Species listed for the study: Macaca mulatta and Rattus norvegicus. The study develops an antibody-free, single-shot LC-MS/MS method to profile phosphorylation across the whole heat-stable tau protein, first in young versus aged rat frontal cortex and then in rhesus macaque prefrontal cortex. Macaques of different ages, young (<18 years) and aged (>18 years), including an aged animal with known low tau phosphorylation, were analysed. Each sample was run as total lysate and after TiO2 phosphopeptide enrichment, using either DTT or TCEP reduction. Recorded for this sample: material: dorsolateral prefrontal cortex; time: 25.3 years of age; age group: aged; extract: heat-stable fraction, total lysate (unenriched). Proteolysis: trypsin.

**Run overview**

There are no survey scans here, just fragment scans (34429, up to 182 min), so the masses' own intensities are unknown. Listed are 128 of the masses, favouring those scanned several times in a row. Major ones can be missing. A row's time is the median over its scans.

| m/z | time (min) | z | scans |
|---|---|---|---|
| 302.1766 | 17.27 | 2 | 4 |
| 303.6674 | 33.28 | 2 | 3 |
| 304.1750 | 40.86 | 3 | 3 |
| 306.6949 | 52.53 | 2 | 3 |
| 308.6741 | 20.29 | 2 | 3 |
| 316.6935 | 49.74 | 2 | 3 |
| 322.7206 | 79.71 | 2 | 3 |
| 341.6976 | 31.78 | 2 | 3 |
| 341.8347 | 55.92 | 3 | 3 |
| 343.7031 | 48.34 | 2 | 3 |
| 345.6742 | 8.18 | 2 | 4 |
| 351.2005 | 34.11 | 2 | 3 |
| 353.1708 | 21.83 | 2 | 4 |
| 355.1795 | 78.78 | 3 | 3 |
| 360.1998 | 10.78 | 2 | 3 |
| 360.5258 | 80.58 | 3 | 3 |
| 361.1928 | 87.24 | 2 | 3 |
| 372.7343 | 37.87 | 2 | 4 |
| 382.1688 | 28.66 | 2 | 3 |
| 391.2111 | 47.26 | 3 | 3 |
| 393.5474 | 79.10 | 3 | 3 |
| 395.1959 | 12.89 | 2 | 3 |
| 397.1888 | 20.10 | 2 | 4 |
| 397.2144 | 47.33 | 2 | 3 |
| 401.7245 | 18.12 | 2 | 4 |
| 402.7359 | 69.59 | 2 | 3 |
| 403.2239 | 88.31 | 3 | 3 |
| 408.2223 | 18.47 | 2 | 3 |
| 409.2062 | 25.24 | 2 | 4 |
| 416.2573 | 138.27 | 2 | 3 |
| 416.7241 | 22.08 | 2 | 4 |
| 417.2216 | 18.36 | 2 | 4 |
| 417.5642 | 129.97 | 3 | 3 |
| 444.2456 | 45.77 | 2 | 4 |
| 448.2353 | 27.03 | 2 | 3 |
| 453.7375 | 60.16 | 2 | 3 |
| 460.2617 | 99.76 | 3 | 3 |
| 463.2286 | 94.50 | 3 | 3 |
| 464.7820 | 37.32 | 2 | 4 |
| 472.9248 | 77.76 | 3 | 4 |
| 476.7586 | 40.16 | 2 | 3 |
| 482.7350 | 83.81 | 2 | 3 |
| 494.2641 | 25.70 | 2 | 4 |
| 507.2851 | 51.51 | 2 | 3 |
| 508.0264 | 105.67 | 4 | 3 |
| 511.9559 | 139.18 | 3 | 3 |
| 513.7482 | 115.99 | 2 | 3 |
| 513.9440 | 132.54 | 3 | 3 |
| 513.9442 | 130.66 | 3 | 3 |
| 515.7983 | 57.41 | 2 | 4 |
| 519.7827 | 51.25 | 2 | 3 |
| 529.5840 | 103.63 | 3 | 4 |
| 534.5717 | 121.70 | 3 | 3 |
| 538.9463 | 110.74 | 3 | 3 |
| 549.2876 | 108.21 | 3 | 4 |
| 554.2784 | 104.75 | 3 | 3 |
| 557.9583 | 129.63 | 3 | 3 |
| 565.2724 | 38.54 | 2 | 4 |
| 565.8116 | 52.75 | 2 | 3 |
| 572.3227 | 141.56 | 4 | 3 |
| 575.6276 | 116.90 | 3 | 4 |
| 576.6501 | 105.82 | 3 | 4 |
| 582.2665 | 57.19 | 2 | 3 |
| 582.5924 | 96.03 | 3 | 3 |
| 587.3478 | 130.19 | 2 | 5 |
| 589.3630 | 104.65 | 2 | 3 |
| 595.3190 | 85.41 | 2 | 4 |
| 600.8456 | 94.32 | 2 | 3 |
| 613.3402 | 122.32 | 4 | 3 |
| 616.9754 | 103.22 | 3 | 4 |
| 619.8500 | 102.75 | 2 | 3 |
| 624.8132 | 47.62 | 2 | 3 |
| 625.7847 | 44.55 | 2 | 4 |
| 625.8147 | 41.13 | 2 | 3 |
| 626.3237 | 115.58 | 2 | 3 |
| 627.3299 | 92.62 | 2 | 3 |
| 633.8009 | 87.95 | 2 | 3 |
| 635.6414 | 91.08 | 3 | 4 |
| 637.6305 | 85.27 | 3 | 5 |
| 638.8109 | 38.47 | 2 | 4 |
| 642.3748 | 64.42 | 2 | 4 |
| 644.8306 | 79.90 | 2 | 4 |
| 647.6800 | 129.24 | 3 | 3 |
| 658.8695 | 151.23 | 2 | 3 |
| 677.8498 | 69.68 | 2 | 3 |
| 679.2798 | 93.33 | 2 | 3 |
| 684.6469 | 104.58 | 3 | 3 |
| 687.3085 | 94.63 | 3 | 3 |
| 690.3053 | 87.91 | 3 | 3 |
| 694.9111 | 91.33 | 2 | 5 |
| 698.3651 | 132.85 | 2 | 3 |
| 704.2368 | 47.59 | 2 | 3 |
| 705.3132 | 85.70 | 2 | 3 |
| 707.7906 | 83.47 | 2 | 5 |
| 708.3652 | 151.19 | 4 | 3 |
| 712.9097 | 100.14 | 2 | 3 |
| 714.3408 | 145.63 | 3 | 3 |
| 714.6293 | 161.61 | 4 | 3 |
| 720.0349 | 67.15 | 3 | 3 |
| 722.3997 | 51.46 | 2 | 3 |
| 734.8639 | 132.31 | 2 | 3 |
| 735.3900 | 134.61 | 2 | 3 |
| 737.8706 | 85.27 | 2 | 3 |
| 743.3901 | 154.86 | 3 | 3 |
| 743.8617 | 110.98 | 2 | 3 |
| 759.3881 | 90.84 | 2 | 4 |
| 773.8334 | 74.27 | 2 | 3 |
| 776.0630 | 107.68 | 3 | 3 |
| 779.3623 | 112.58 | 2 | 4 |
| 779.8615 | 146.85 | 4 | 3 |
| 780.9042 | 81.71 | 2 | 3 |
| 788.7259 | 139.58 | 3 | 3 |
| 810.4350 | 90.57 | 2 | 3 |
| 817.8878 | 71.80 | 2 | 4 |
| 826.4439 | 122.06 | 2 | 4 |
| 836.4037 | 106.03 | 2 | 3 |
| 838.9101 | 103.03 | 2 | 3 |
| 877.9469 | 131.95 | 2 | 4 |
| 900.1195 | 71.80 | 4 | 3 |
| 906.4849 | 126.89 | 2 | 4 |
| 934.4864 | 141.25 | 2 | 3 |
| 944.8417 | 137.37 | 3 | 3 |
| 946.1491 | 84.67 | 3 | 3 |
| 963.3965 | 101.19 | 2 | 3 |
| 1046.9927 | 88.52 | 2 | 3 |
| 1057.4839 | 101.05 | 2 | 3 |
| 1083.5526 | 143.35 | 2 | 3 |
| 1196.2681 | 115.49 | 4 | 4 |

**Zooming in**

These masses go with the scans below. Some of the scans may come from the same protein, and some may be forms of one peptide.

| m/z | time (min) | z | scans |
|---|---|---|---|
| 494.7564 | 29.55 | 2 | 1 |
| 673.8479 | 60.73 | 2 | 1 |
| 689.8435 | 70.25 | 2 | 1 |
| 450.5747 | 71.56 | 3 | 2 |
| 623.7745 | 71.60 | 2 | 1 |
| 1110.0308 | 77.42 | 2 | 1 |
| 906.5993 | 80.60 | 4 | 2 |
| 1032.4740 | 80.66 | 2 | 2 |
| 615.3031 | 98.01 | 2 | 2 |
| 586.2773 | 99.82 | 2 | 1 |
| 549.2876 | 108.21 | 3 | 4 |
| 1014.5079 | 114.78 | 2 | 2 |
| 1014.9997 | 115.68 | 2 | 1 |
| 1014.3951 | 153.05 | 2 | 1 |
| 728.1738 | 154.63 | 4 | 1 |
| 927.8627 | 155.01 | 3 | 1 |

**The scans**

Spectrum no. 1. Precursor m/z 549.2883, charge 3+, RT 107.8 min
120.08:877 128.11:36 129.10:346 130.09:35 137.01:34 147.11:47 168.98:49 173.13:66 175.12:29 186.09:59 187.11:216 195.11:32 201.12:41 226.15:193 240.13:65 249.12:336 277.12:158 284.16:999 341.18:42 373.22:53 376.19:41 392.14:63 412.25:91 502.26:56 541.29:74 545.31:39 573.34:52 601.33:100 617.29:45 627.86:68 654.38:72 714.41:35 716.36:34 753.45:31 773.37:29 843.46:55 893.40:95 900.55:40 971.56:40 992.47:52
Peaks accounted for: 187.11 [y_2 +PA], 284.16 [y_3 +P], 412.25 [y_4 +K], 541.29 [y_5 +E], 654.38 [y_6 +I], 753.45 [y_7 +V], 627.86 [y_11++], 277.12 [b_2 +FE], 392.14 [b_3 +D], 617.29 [b_5 +PK], 893.40 [b_7 +FE], 992.47 [b_8 +V], 249.12 [a_2], 195.11 [PP internal], 226.15 [PK internal], 341.18 [DPK internal], 373.22 [PKF internal], 376.19 [FEV internal], 502.26 [PKFE internal], 601.33 [PKFEV internal], 714.41 [PKFEVI internal], 120.08 [immonium F]
Top candidate: FEDPKFEVIEKPPA
Confidence in the match: 99%

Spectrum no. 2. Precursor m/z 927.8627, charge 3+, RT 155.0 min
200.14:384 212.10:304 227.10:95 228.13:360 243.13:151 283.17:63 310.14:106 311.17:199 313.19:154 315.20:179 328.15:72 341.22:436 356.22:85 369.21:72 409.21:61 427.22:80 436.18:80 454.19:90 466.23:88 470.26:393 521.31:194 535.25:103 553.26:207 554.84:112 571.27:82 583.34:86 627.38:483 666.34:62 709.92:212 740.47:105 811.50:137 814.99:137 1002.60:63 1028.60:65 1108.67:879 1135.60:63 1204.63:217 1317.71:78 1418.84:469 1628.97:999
Peaks accounted for: 315.20 [y_3 +PAK], 627.38 [y_6 +PSK], 740.47 [y_7 +L], 811.50 [y_8 +A], 1108.67 [y_11 +PSI], 554.84 [y_11++], 1418.84 [y_14 +PNV], 709.92 [y_14++], 1628.97 [y_16 +PL], 814.99 [y_16++], 228.13 [b_2 +NL], 341.22 [b_3 +L], 470.26 [b_4 +E], 583.34 [b_5 +I], 1135.60 [b_11-H2O], 200.14 [a_2], 212.10 [PN internal], 227.10 [PE internal], 243.13 [LE internal], 310.14 [PET-H2O internal], 311.17 [PNV internal], 313.19 [PSK internal], 328.15 [PET internal], 356.22 [LLE internal], 369.21 [PSIA internal], 521.31 [PLPNV internal]
Top candidate: NLLEISGPETVPLPNVPSIALPSKPAK
Confidence in the match: 90%

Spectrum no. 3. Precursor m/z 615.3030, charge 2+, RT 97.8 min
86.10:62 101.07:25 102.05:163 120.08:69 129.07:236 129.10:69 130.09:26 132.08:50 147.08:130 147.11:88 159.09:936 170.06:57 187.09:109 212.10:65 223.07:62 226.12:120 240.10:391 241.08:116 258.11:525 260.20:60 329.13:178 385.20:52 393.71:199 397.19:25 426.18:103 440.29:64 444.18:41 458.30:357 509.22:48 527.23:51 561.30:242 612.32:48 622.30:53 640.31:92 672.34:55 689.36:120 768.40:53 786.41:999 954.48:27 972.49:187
Peaks accounted for: 147.11 [y_1 +K], 260.20 [y_2 +I], 458.30 [y_4 +PT], 561.30 [y_5 +C], 689.36 [y_6 +Q], 786.41 [y_7 +P], 393.71 [y_7++], 972.49 [y_8 +W], 258.11 [b_2 +EQ], 444.18 [b_3 +W], 129.10 [y_1-H2O], 130.09 [y_1-NH3], 440.29 [y_4-H2O], 672.34 [y_6-NH3], 768.40 [y_7-H2O], 385.20 [y_7-NH3++], 954.48 [y_8-H2O], 240.10 [b_2-H2O], 241.08 [b_2-NH3], 426.18 [b_3-H2O], 102.05 [a_1], 226.12 [PQ internal], 329.13 [PQC internal], 527.23 [PQCPT internal], 640.31 [PQCPTI internal], 86.10 [immonium L/I], 101.07 [immonium Q], 159.09 [immonium W]
Top candidate: EQWPQCPTIK
Confidence in the match: 99%

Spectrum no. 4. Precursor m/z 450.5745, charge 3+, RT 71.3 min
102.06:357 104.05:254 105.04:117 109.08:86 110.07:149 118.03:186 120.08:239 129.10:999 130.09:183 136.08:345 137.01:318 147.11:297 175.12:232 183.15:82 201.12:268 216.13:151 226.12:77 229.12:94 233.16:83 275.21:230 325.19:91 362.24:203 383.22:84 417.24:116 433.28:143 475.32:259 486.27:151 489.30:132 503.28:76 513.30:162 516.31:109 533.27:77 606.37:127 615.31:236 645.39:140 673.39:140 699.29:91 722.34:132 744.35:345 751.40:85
Peaks accounted for: 147.11 [y_1 +K], 275.21 [y_2 +K], 362.24 [y_3 +S], 475.32 [y_4 +L], 606.37 [y_5 +M], 486.27 [b_4], 615.31 [b_5 +E], 744.35 [b_6 +E], 129.10 [y_1-H2O], 130.09 [y_1-NH3], 102.06 [immonium E], 104.05 [immonium M]
Top candidate: LRDTEEMLSKK
Confidence in the match: 99%

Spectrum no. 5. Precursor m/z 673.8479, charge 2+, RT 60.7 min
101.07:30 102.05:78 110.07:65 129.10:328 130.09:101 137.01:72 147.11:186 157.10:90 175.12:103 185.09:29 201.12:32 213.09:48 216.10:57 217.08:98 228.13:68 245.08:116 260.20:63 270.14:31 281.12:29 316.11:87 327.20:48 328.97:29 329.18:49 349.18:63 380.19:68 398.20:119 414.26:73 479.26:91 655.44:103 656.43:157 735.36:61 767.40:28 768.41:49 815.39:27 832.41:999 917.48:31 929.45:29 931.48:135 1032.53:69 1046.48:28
Peaks accounted for: 175.12 [y_1 +R], 349.18 [y_3 +SS], 735.36 [y_7], 832.41 [y_8 +P], 931.48 [y_9 +V], 1032.53 [y_10 +T], 157.10 [b_2 +VG], 228.13 [b_3 +A], 815.39 [y_8-NH3], 398.20 [b_5-H2O], 129.10 [a_2], 201.12 [TV internal], 216.10 [GAS internal]
Top candidate: VGASTVPASLDSSR
Confidence in the match: 99%

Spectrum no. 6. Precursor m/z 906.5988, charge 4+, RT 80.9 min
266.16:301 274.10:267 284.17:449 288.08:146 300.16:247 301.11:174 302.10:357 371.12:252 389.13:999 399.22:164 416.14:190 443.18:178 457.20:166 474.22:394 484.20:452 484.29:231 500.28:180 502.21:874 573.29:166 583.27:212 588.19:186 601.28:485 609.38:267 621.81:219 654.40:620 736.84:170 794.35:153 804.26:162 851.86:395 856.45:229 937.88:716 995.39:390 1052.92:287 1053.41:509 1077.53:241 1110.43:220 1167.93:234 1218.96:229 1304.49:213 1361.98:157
Peaks accounted for: 284.17 [y_2 +HK], 484.29 [y_4 +SI], 654.40 [y_6 +GL], 856.45 [y_8 +SD], 621.81 [y_11++ +DRD], 736.84 [y_13++ +DD], 794.35 [y_14++ +D], 851.86 [y_15++ +D], 937.88 [y_17++ +GD], 995.39 [y_18++ +D], 1052.92 [y_19++ +D], 1110.43 [y_20++ +D], 1167.93 [y_21++ +D], 1304.49 [y_24++ +GDT], 1361.98 [y_25++ +D], 274.10 [b_3 +SDA], 389.13 [b_4 +D], 502.21 [b_5 +L], 601.28 [b_6 +V], 266.16 [y_2-H2O], 371.12 [b_4-H2O], 484.20 [b_5-H2O], 583.27 [b_6-H2O], 474.22 [a_5], 573.29 [a_6], 288.08 [DGD internal], 300.16 [ADL internal], 301.11 [GGGE internal], 302.10 [DAD internal], 399.22 [ADLV internal], 1053.41 [y_19++ isotope]
Top candidate: SDADLVGGGEDGDTDDDDGDDDDDDRDSDGLSIHK
Confidence in the match: 99%

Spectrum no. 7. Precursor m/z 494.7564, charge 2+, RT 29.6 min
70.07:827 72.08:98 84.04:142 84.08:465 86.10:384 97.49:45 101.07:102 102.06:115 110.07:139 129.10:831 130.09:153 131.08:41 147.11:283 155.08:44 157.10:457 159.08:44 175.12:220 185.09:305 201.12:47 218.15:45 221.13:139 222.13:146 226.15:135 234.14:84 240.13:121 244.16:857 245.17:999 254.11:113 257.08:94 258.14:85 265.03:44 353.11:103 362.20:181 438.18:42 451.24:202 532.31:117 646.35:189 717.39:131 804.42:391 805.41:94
Peaks accounted for: 147.11 [y_1 +K], 362.20 [y_3 +SQ], 532.31 [y_5 +GL], 646.35 [y_6 +N], 717.39 [y_7 +A], 804.42 [y_8 +S], 451.24 [y_9++ +P], 185.09 [b_2 +SP], 129.10 [y_1-H2O], 130.09 [y_1-NH3], 258.14 [y_2-NH3], 254.11 [b_3-H2O], 157.10 [a_2], 131.08 [SA-CO internal], 159.08 [SA internal], 201.12 [LS internal], 70.07 [immonium P], 84.04 [immonium Q-NH3], 84.08 [immonium K-NH3], 86.10 [immonium L/I], 101.07 [immonium Q]
Top candidate: SPSANGLSQK
Confidence in the match: 99%

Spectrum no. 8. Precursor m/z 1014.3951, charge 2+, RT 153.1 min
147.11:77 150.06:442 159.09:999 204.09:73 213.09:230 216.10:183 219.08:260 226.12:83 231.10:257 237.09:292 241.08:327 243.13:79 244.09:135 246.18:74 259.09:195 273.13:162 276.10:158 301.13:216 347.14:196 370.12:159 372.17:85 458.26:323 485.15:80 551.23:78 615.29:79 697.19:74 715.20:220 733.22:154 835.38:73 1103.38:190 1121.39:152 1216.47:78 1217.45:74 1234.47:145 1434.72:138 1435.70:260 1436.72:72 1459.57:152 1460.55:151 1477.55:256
Peaks accounted for: 150.06 [y_1 +M], 237.09 [y_2 +S], 551.23 [y_5 +WAG], 259.09 [b_2 +EE], 733.22 [b_6], 1121.39 [b_9 +MKE], 1234.47 [b_10 +L], 1477.55 [b_12 +EN], 219.08 [y_2-H2O], 276.10 [y_3-H2O], 347.14 [y_4-H2O], 241.08 [b_2-H2O], 370.12 [b_3-H2O], 485.15 [b_4-H2O], 715.20 [b_6-H2O], 1103.38 [b_9-H2O], 1216.47 [b_10-H2O], 1217.45 [b_10-NH3], 1459.57 [b_12-H2O], 1460.55 [b_12-NH3], 231.10 [a_2], 216.10 [AGS internal], 243.13 [EL internal], 244.09 [EN internal], 273.13 [NW-CO internal], 301.13 [NW internal], 372.17 [NWA internal], 159.09 [immonium W]
Top candidate: EEEDDDMKELENWAGSM
Confidence in the match: 90%

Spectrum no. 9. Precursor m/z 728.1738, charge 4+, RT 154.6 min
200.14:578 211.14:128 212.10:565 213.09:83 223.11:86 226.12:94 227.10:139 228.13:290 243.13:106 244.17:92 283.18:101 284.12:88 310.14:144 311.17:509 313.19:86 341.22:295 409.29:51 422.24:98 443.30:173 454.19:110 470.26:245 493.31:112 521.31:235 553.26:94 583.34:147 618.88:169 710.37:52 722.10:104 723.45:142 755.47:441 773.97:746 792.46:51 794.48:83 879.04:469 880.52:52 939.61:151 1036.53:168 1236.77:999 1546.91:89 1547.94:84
Relative to scan 2, this peptide measures about 128.10 Da heavier. Recurring here: that scan's b_2, b_3, b_4 and b_5. Shifted by that mass, divided by the ion's charge: scan 2's y_3 to 443.30 (y_4 here), y_6 to 755.47 (y_7 here), y_8 to 939.61 (y_9 here), y_11 to 1236.77 (y_12 here), y_11++ to 618.88 (y_12++ here).
Peaks accounted for: 443.30 [y_4], 755.47 [y_7 +PSK], 939.61 [y_9 +AL], 1236.77 [y_12 +PSI], 618.88 [y_12++], 1546.91 [y_15 +PNV], 773.97 [y_15++], 879.04 [y_17++ +PL], 228.13 [b_2 +NL], 341.22 [b_3 +L], 470.26 [b_4 +E], 583.34 [b_5 +I], 710.37 [b_7-NH3], 1036.53 [b_10-H2O], 200.14 [a_2], 211.14 [PL internal], 212.10 [PN internal], 227.10 [PE internal], 243.13 [LE internal], 284.12 [GPE internal], 311.17 [PNV internal], 313.19 [PSK internal], 422.24 [PLPN internal], 521.31 [PLPNV internal]
Top candidate: NLLEISGPETVPLPNVPSIALPSKPAKK
Confidence in the match: 90%

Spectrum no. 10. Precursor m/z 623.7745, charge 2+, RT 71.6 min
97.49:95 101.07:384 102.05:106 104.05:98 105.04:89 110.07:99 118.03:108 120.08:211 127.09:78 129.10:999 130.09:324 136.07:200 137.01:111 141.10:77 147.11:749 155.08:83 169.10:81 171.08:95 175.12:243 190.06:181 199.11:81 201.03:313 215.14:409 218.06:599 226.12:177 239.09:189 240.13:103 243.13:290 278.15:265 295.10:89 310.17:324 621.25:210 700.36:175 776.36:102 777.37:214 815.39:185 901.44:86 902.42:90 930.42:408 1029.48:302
Peaks accounted for: 147.11 [y_1 +K], 310.17 [y_2 +Y], 700.36 [y_6], 815.39 [y_7 +D], 930.42 [y_8 +D], 1029.48 [y_9 +V], 218.06 [b_2 +GC[+57.0215]], 129.10 [y_1-H2O], 130.09 [y_1-NH3], 190.06 [a_2], 120.08 [immonium F], 136.07 [immonium Y]
Top candidate: GC[+57.0215]VDDSGFVYK
Confidence in the match: 99%

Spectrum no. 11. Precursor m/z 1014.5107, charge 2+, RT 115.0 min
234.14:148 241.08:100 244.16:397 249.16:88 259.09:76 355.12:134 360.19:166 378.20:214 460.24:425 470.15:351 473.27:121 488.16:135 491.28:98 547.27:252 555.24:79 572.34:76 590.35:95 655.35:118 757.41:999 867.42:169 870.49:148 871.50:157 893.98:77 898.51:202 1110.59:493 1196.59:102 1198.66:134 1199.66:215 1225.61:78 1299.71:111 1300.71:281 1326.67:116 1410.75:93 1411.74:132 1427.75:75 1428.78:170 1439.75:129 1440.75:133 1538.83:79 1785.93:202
Peaks accounted for: 234.14 [y_2 +SK], 460.24 [y_4 +PE], 547.27 [y_5 +S], 757.41 [y_7 +PL], 870.49 [y_8 +L], 1198.66 [y_12], 1299.71 [y_13 +T], 1427.75 [y_14 +Q], 259.09 [b_2 +EE], 488.16 [b_4 +ND], 1410.75 [y_14-NH3], 241.08 [b_2-H2O], 355.12 [b_3-H2O], 470.15 [b_4-H2O], 871.50 [y_8 isotope]
Top candidate: EENDIQTGSALLPLSPESK
Confidence in the match: 99%

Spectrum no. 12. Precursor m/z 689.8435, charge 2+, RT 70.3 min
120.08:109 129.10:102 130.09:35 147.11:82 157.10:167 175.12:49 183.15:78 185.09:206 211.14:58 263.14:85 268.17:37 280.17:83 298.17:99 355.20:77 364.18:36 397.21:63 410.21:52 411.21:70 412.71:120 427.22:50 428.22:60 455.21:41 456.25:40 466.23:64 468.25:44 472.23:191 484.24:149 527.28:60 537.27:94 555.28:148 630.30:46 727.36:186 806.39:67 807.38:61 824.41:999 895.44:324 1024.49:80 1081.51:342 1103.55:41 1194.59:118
Peaks accounted for: 175.12 [y_1 +R], 472.23 [y_4 +PPC], 630.30 [y_6 +GT], 727.36 [y_7 +P], 364.18 [y_7++], 824.41 [y_8 +P], 412.71 [y_8++], 895.44 [y_9 +A], 1024.49 [y_10 +E], 1081.51 [y_11 +G], 1194.59 [y_12 +L], 185.09 [b_2 +SP], 298.17 [b_3 +L], 355.20 [b_4 +G], 484.24 [b_5 +E], 555.28 [b_6 +A], 806.39 [b_9 +PPG], 455.21 [y_4-NH3], 807.38 [y_8-NH3], 280.17 [b_3-H2O], 466.23 [b_5-H2O], 537.27 [b_6-H2O], 157.10 [a_2], 456.25 [a_5], 527.28 [a_6], 183.15 [PL-CO internal], 211.14 [PL internal], 268.17 [PLG internal], 397.21 [PLGE internal], 468.25 [PLGEA internal]
Top candidate: SPLGEAPPGTPPCR
Confidence in the match: 99%

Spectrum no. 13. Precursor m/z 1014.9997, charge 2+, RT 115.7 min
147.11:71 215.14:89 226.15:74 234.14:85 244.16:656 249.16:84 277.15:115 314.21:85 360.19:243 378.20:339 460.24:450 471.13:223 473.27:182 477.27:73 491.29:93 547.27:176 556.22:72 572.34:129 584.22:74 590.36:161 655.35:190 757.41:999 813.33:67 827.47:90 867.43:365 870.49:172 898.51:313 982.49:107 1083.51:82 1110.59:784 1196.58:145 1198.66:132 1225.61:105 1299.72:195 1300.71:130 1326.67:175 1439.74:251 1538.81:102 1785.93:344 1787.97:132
Compared with scan 11, the neutral mass is about 0.98 Da heavier. The peaks in common include scan 11's y_2, y_4, y_5, y_7, y_8, y_12 and y_13.
Peaks accounted for: 147.11 [y_1 +K], 234.14 [y_2 +S], 460.24 [y_4 +PE], 547.27 [y_5 +S], 757.41 [y_7 +PL], 870.49 [y_8 +L], 1198.66 [y_12], 1299.72 [y_13 +T], 471.13 [b_4-H2O], 584.22 [b_5-H2O]
Top candidate: EEN[+0.9840]DIQTGSALLPLSPESK
Confidence in the match: 85%

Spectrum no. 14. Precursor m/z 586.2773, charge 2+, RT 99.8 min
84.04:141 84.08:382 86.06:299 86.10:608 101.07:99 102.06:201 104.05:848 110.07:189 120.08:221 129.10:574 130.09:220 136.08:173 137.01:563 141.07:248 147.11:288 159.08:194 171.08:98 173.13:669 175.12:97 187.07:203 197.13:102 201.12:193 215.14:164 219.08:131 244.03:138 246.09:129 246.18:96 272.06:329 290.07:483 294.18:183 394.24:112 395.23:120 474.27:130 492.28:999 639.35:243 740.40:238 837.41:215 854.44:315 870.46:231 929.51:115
Peaks accounted for: 147.11 [y_1 +K], 294.18 [y_2 +F], 395.23 [y_3 +T], 492.28 [y_4 +P], 639.35 [y_5 +F], 740.40 [y_6 +T], 854.44 [y_7 +N], 187.07 [b_2 +AD], 129.10 [y_1-H2O], 130.09 [y_1-NH3], 474.27 [y_4-H2O], 837.41 [y_7-NH3], 159.08 [a_2], 246.09 [MN internal], 84.08 [immonium K-NH3], 104.05 [immonium M], 120.08 [immonium F]
Top candidate: ADMNTFPTFK
Confidence in the match: 99%

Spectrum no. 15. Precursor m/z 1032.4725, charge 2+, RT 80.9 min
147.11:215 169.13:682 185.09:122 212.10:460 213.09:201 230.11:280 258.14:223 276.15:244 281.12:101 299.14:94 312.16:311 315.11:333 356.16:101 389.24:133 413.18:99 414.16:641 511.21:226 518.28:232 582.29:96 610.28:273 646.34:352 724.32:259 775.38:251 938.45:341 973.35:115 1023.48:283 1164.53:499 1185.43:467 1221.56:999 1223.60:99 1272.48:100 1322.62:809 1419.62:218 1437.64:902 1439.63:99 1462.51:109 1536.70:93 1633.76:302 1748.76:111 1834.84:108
Peaks accounted for: 147.11 [y_1 +K], 276.15 [y_2 +E], 389.24 [y_3 +L], 518.28 [y_4 +E], 646.34 [y_5 +Q], 775.38 [y_6 +Q[+0.9840]], 938.45 [y_7 +Y], 1164.53 [y_9 +PE], 1221.56 [y_10 +G], 1322.62 [y_11 +T], 1437.64 [y_12 +D], 1536.70 [y_13 +V], 1633.76 [y_14 +P], 1834.84 [y_17 +SGG], 230.11 [b_2 +QT], 258.14 [y_2-H2O], 1419.62 [y_12-H2O], 212.10 [b_2-H2O], 213.09 [b_2-NH3], 299.14 [b_3-H2O], 356.16 [b_4-H2O], 413.18 [b_5-H2O], 414.16 [b_5-NH3], 511.21 [b_6-NH3], 610.28 [b_7-NH3], 724.32 [b_8-H2O], 1023.48 [precursor-H2O++], 312.16 [PVD internal]
Top candidate: QTSGGPVDTGPEYQ[+0.9840]QELEK
Confidence in the match: 95%

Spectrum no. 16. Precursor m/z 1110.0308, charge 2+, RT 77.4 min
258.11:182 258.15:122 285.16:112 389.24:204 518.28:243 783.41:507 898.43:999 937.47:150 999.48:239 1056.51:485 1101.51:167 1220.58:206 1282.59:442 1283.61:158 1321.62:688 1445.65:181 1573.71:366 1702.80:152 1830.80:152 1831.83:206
Peaks accounted for: 389.24 [y_3 +LEK], 518.28 [y_4 +E], 937.47 [y_7 +YQQ], 1220.58 [y_10 +GPE], 1321.62 [y_11 +T], 285.16 [b_2 +RQ], 783.41 [b_8], 898.43 [b_9 +D], 999.48 [b_10 +T], 1056.51 [b_11 +G], 1282.59 [b_13 +PE], 1445.65 [b_14 +Y], 1573.71 [b_15 +Q], 1830.80 [b_17 +QE], 258.15 [y_2-H2O], 1101.51 [precursor-NH3++], 258.11 [QE internal]
Top candidate: RQTSGGPVDTGPEYQQELEK
Confidence in the match: 99%

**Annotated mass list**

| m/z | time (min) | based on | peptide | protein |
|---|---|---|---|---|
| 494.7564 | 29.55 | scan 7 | SPSANGLSQK | PTPRZ1 |
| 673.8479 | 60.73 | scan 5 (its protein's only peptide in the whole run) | VGASTVPASLDSSR | SYNDIG1 (rests on one peptide) |
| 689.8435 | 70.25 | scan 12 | SPLGEAPPGTPPCR | ZNF428 |
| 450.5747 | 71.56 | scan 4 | LRDTEEMLSKK | CHMP4B |
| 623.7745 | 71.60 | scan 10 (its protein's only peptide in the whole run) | GC[+57.0215]VDDSGFVYK | VWFC domain-containing protein (A0A8J8XYB9) (rests on one peptide) |
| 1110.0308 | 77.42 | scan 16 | RQTSGGPVDTGPEYQQELEK | ATP5PF |
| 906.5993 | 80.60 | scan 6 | SDADLVGGGEDGDTDDDDGDDDDDDRDSDGLSIHK | PTPRZ1 |
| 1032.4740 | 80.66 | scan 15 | QTSGGPVDTGPEYQ[+0.9840]QELEK | ATP5PF |
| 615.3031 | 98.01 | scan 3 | EQWPQCPTIK | CTSB |
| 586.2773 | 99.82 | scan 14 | ADMNTFPTFK | ATP5PF |
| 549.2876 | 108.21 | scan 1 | FEDPKFEVIEKPPA | ATP5PF |
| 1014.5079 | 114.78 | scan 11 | EENDIQTGSALLPLSPESK | PTPRZ1 |
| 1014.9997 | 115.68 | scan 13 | EEN[+0.9840]DIQTGSALLPLSPESK | PTPRZ1 |
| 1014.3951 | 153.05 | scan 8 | EEEDDDMKELENWAGSM | CHMP4B |
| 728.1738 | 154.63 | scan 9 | NLLEISGPETVPLPNVPSIALPSKPAKK | CHMP4B |
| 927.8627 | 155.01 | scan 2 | NLLEISGPETVPLPNVPSIALPSKPAK | CHMP4B |

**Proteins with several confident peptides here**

- Scans 1, 14, 15 and 16: 4 peptides of ATP synthase peripheral stalk subunit F6, mitochondrial (ATP5PF, F7E138). These scans cover residues 62-81 and 93-116 of its 116 residues.
- Scans 2, 4, 8 and 9: 4 peptides of Charged multivesicular body protein 4B (CHMP4B, H9FPW6). These scans cover residues 29-39, 179-206 and 208-224 of its 224 residues.
- Scans 6, 7, 11 and 13: 3 peptides of Receptor-type tyrosine-protein phosphatase zeta (PTPRZ1, F7DJJ9). These scans cover residues 1411-1445, 1509-1518 and 1524-1542 of its 2319 residues.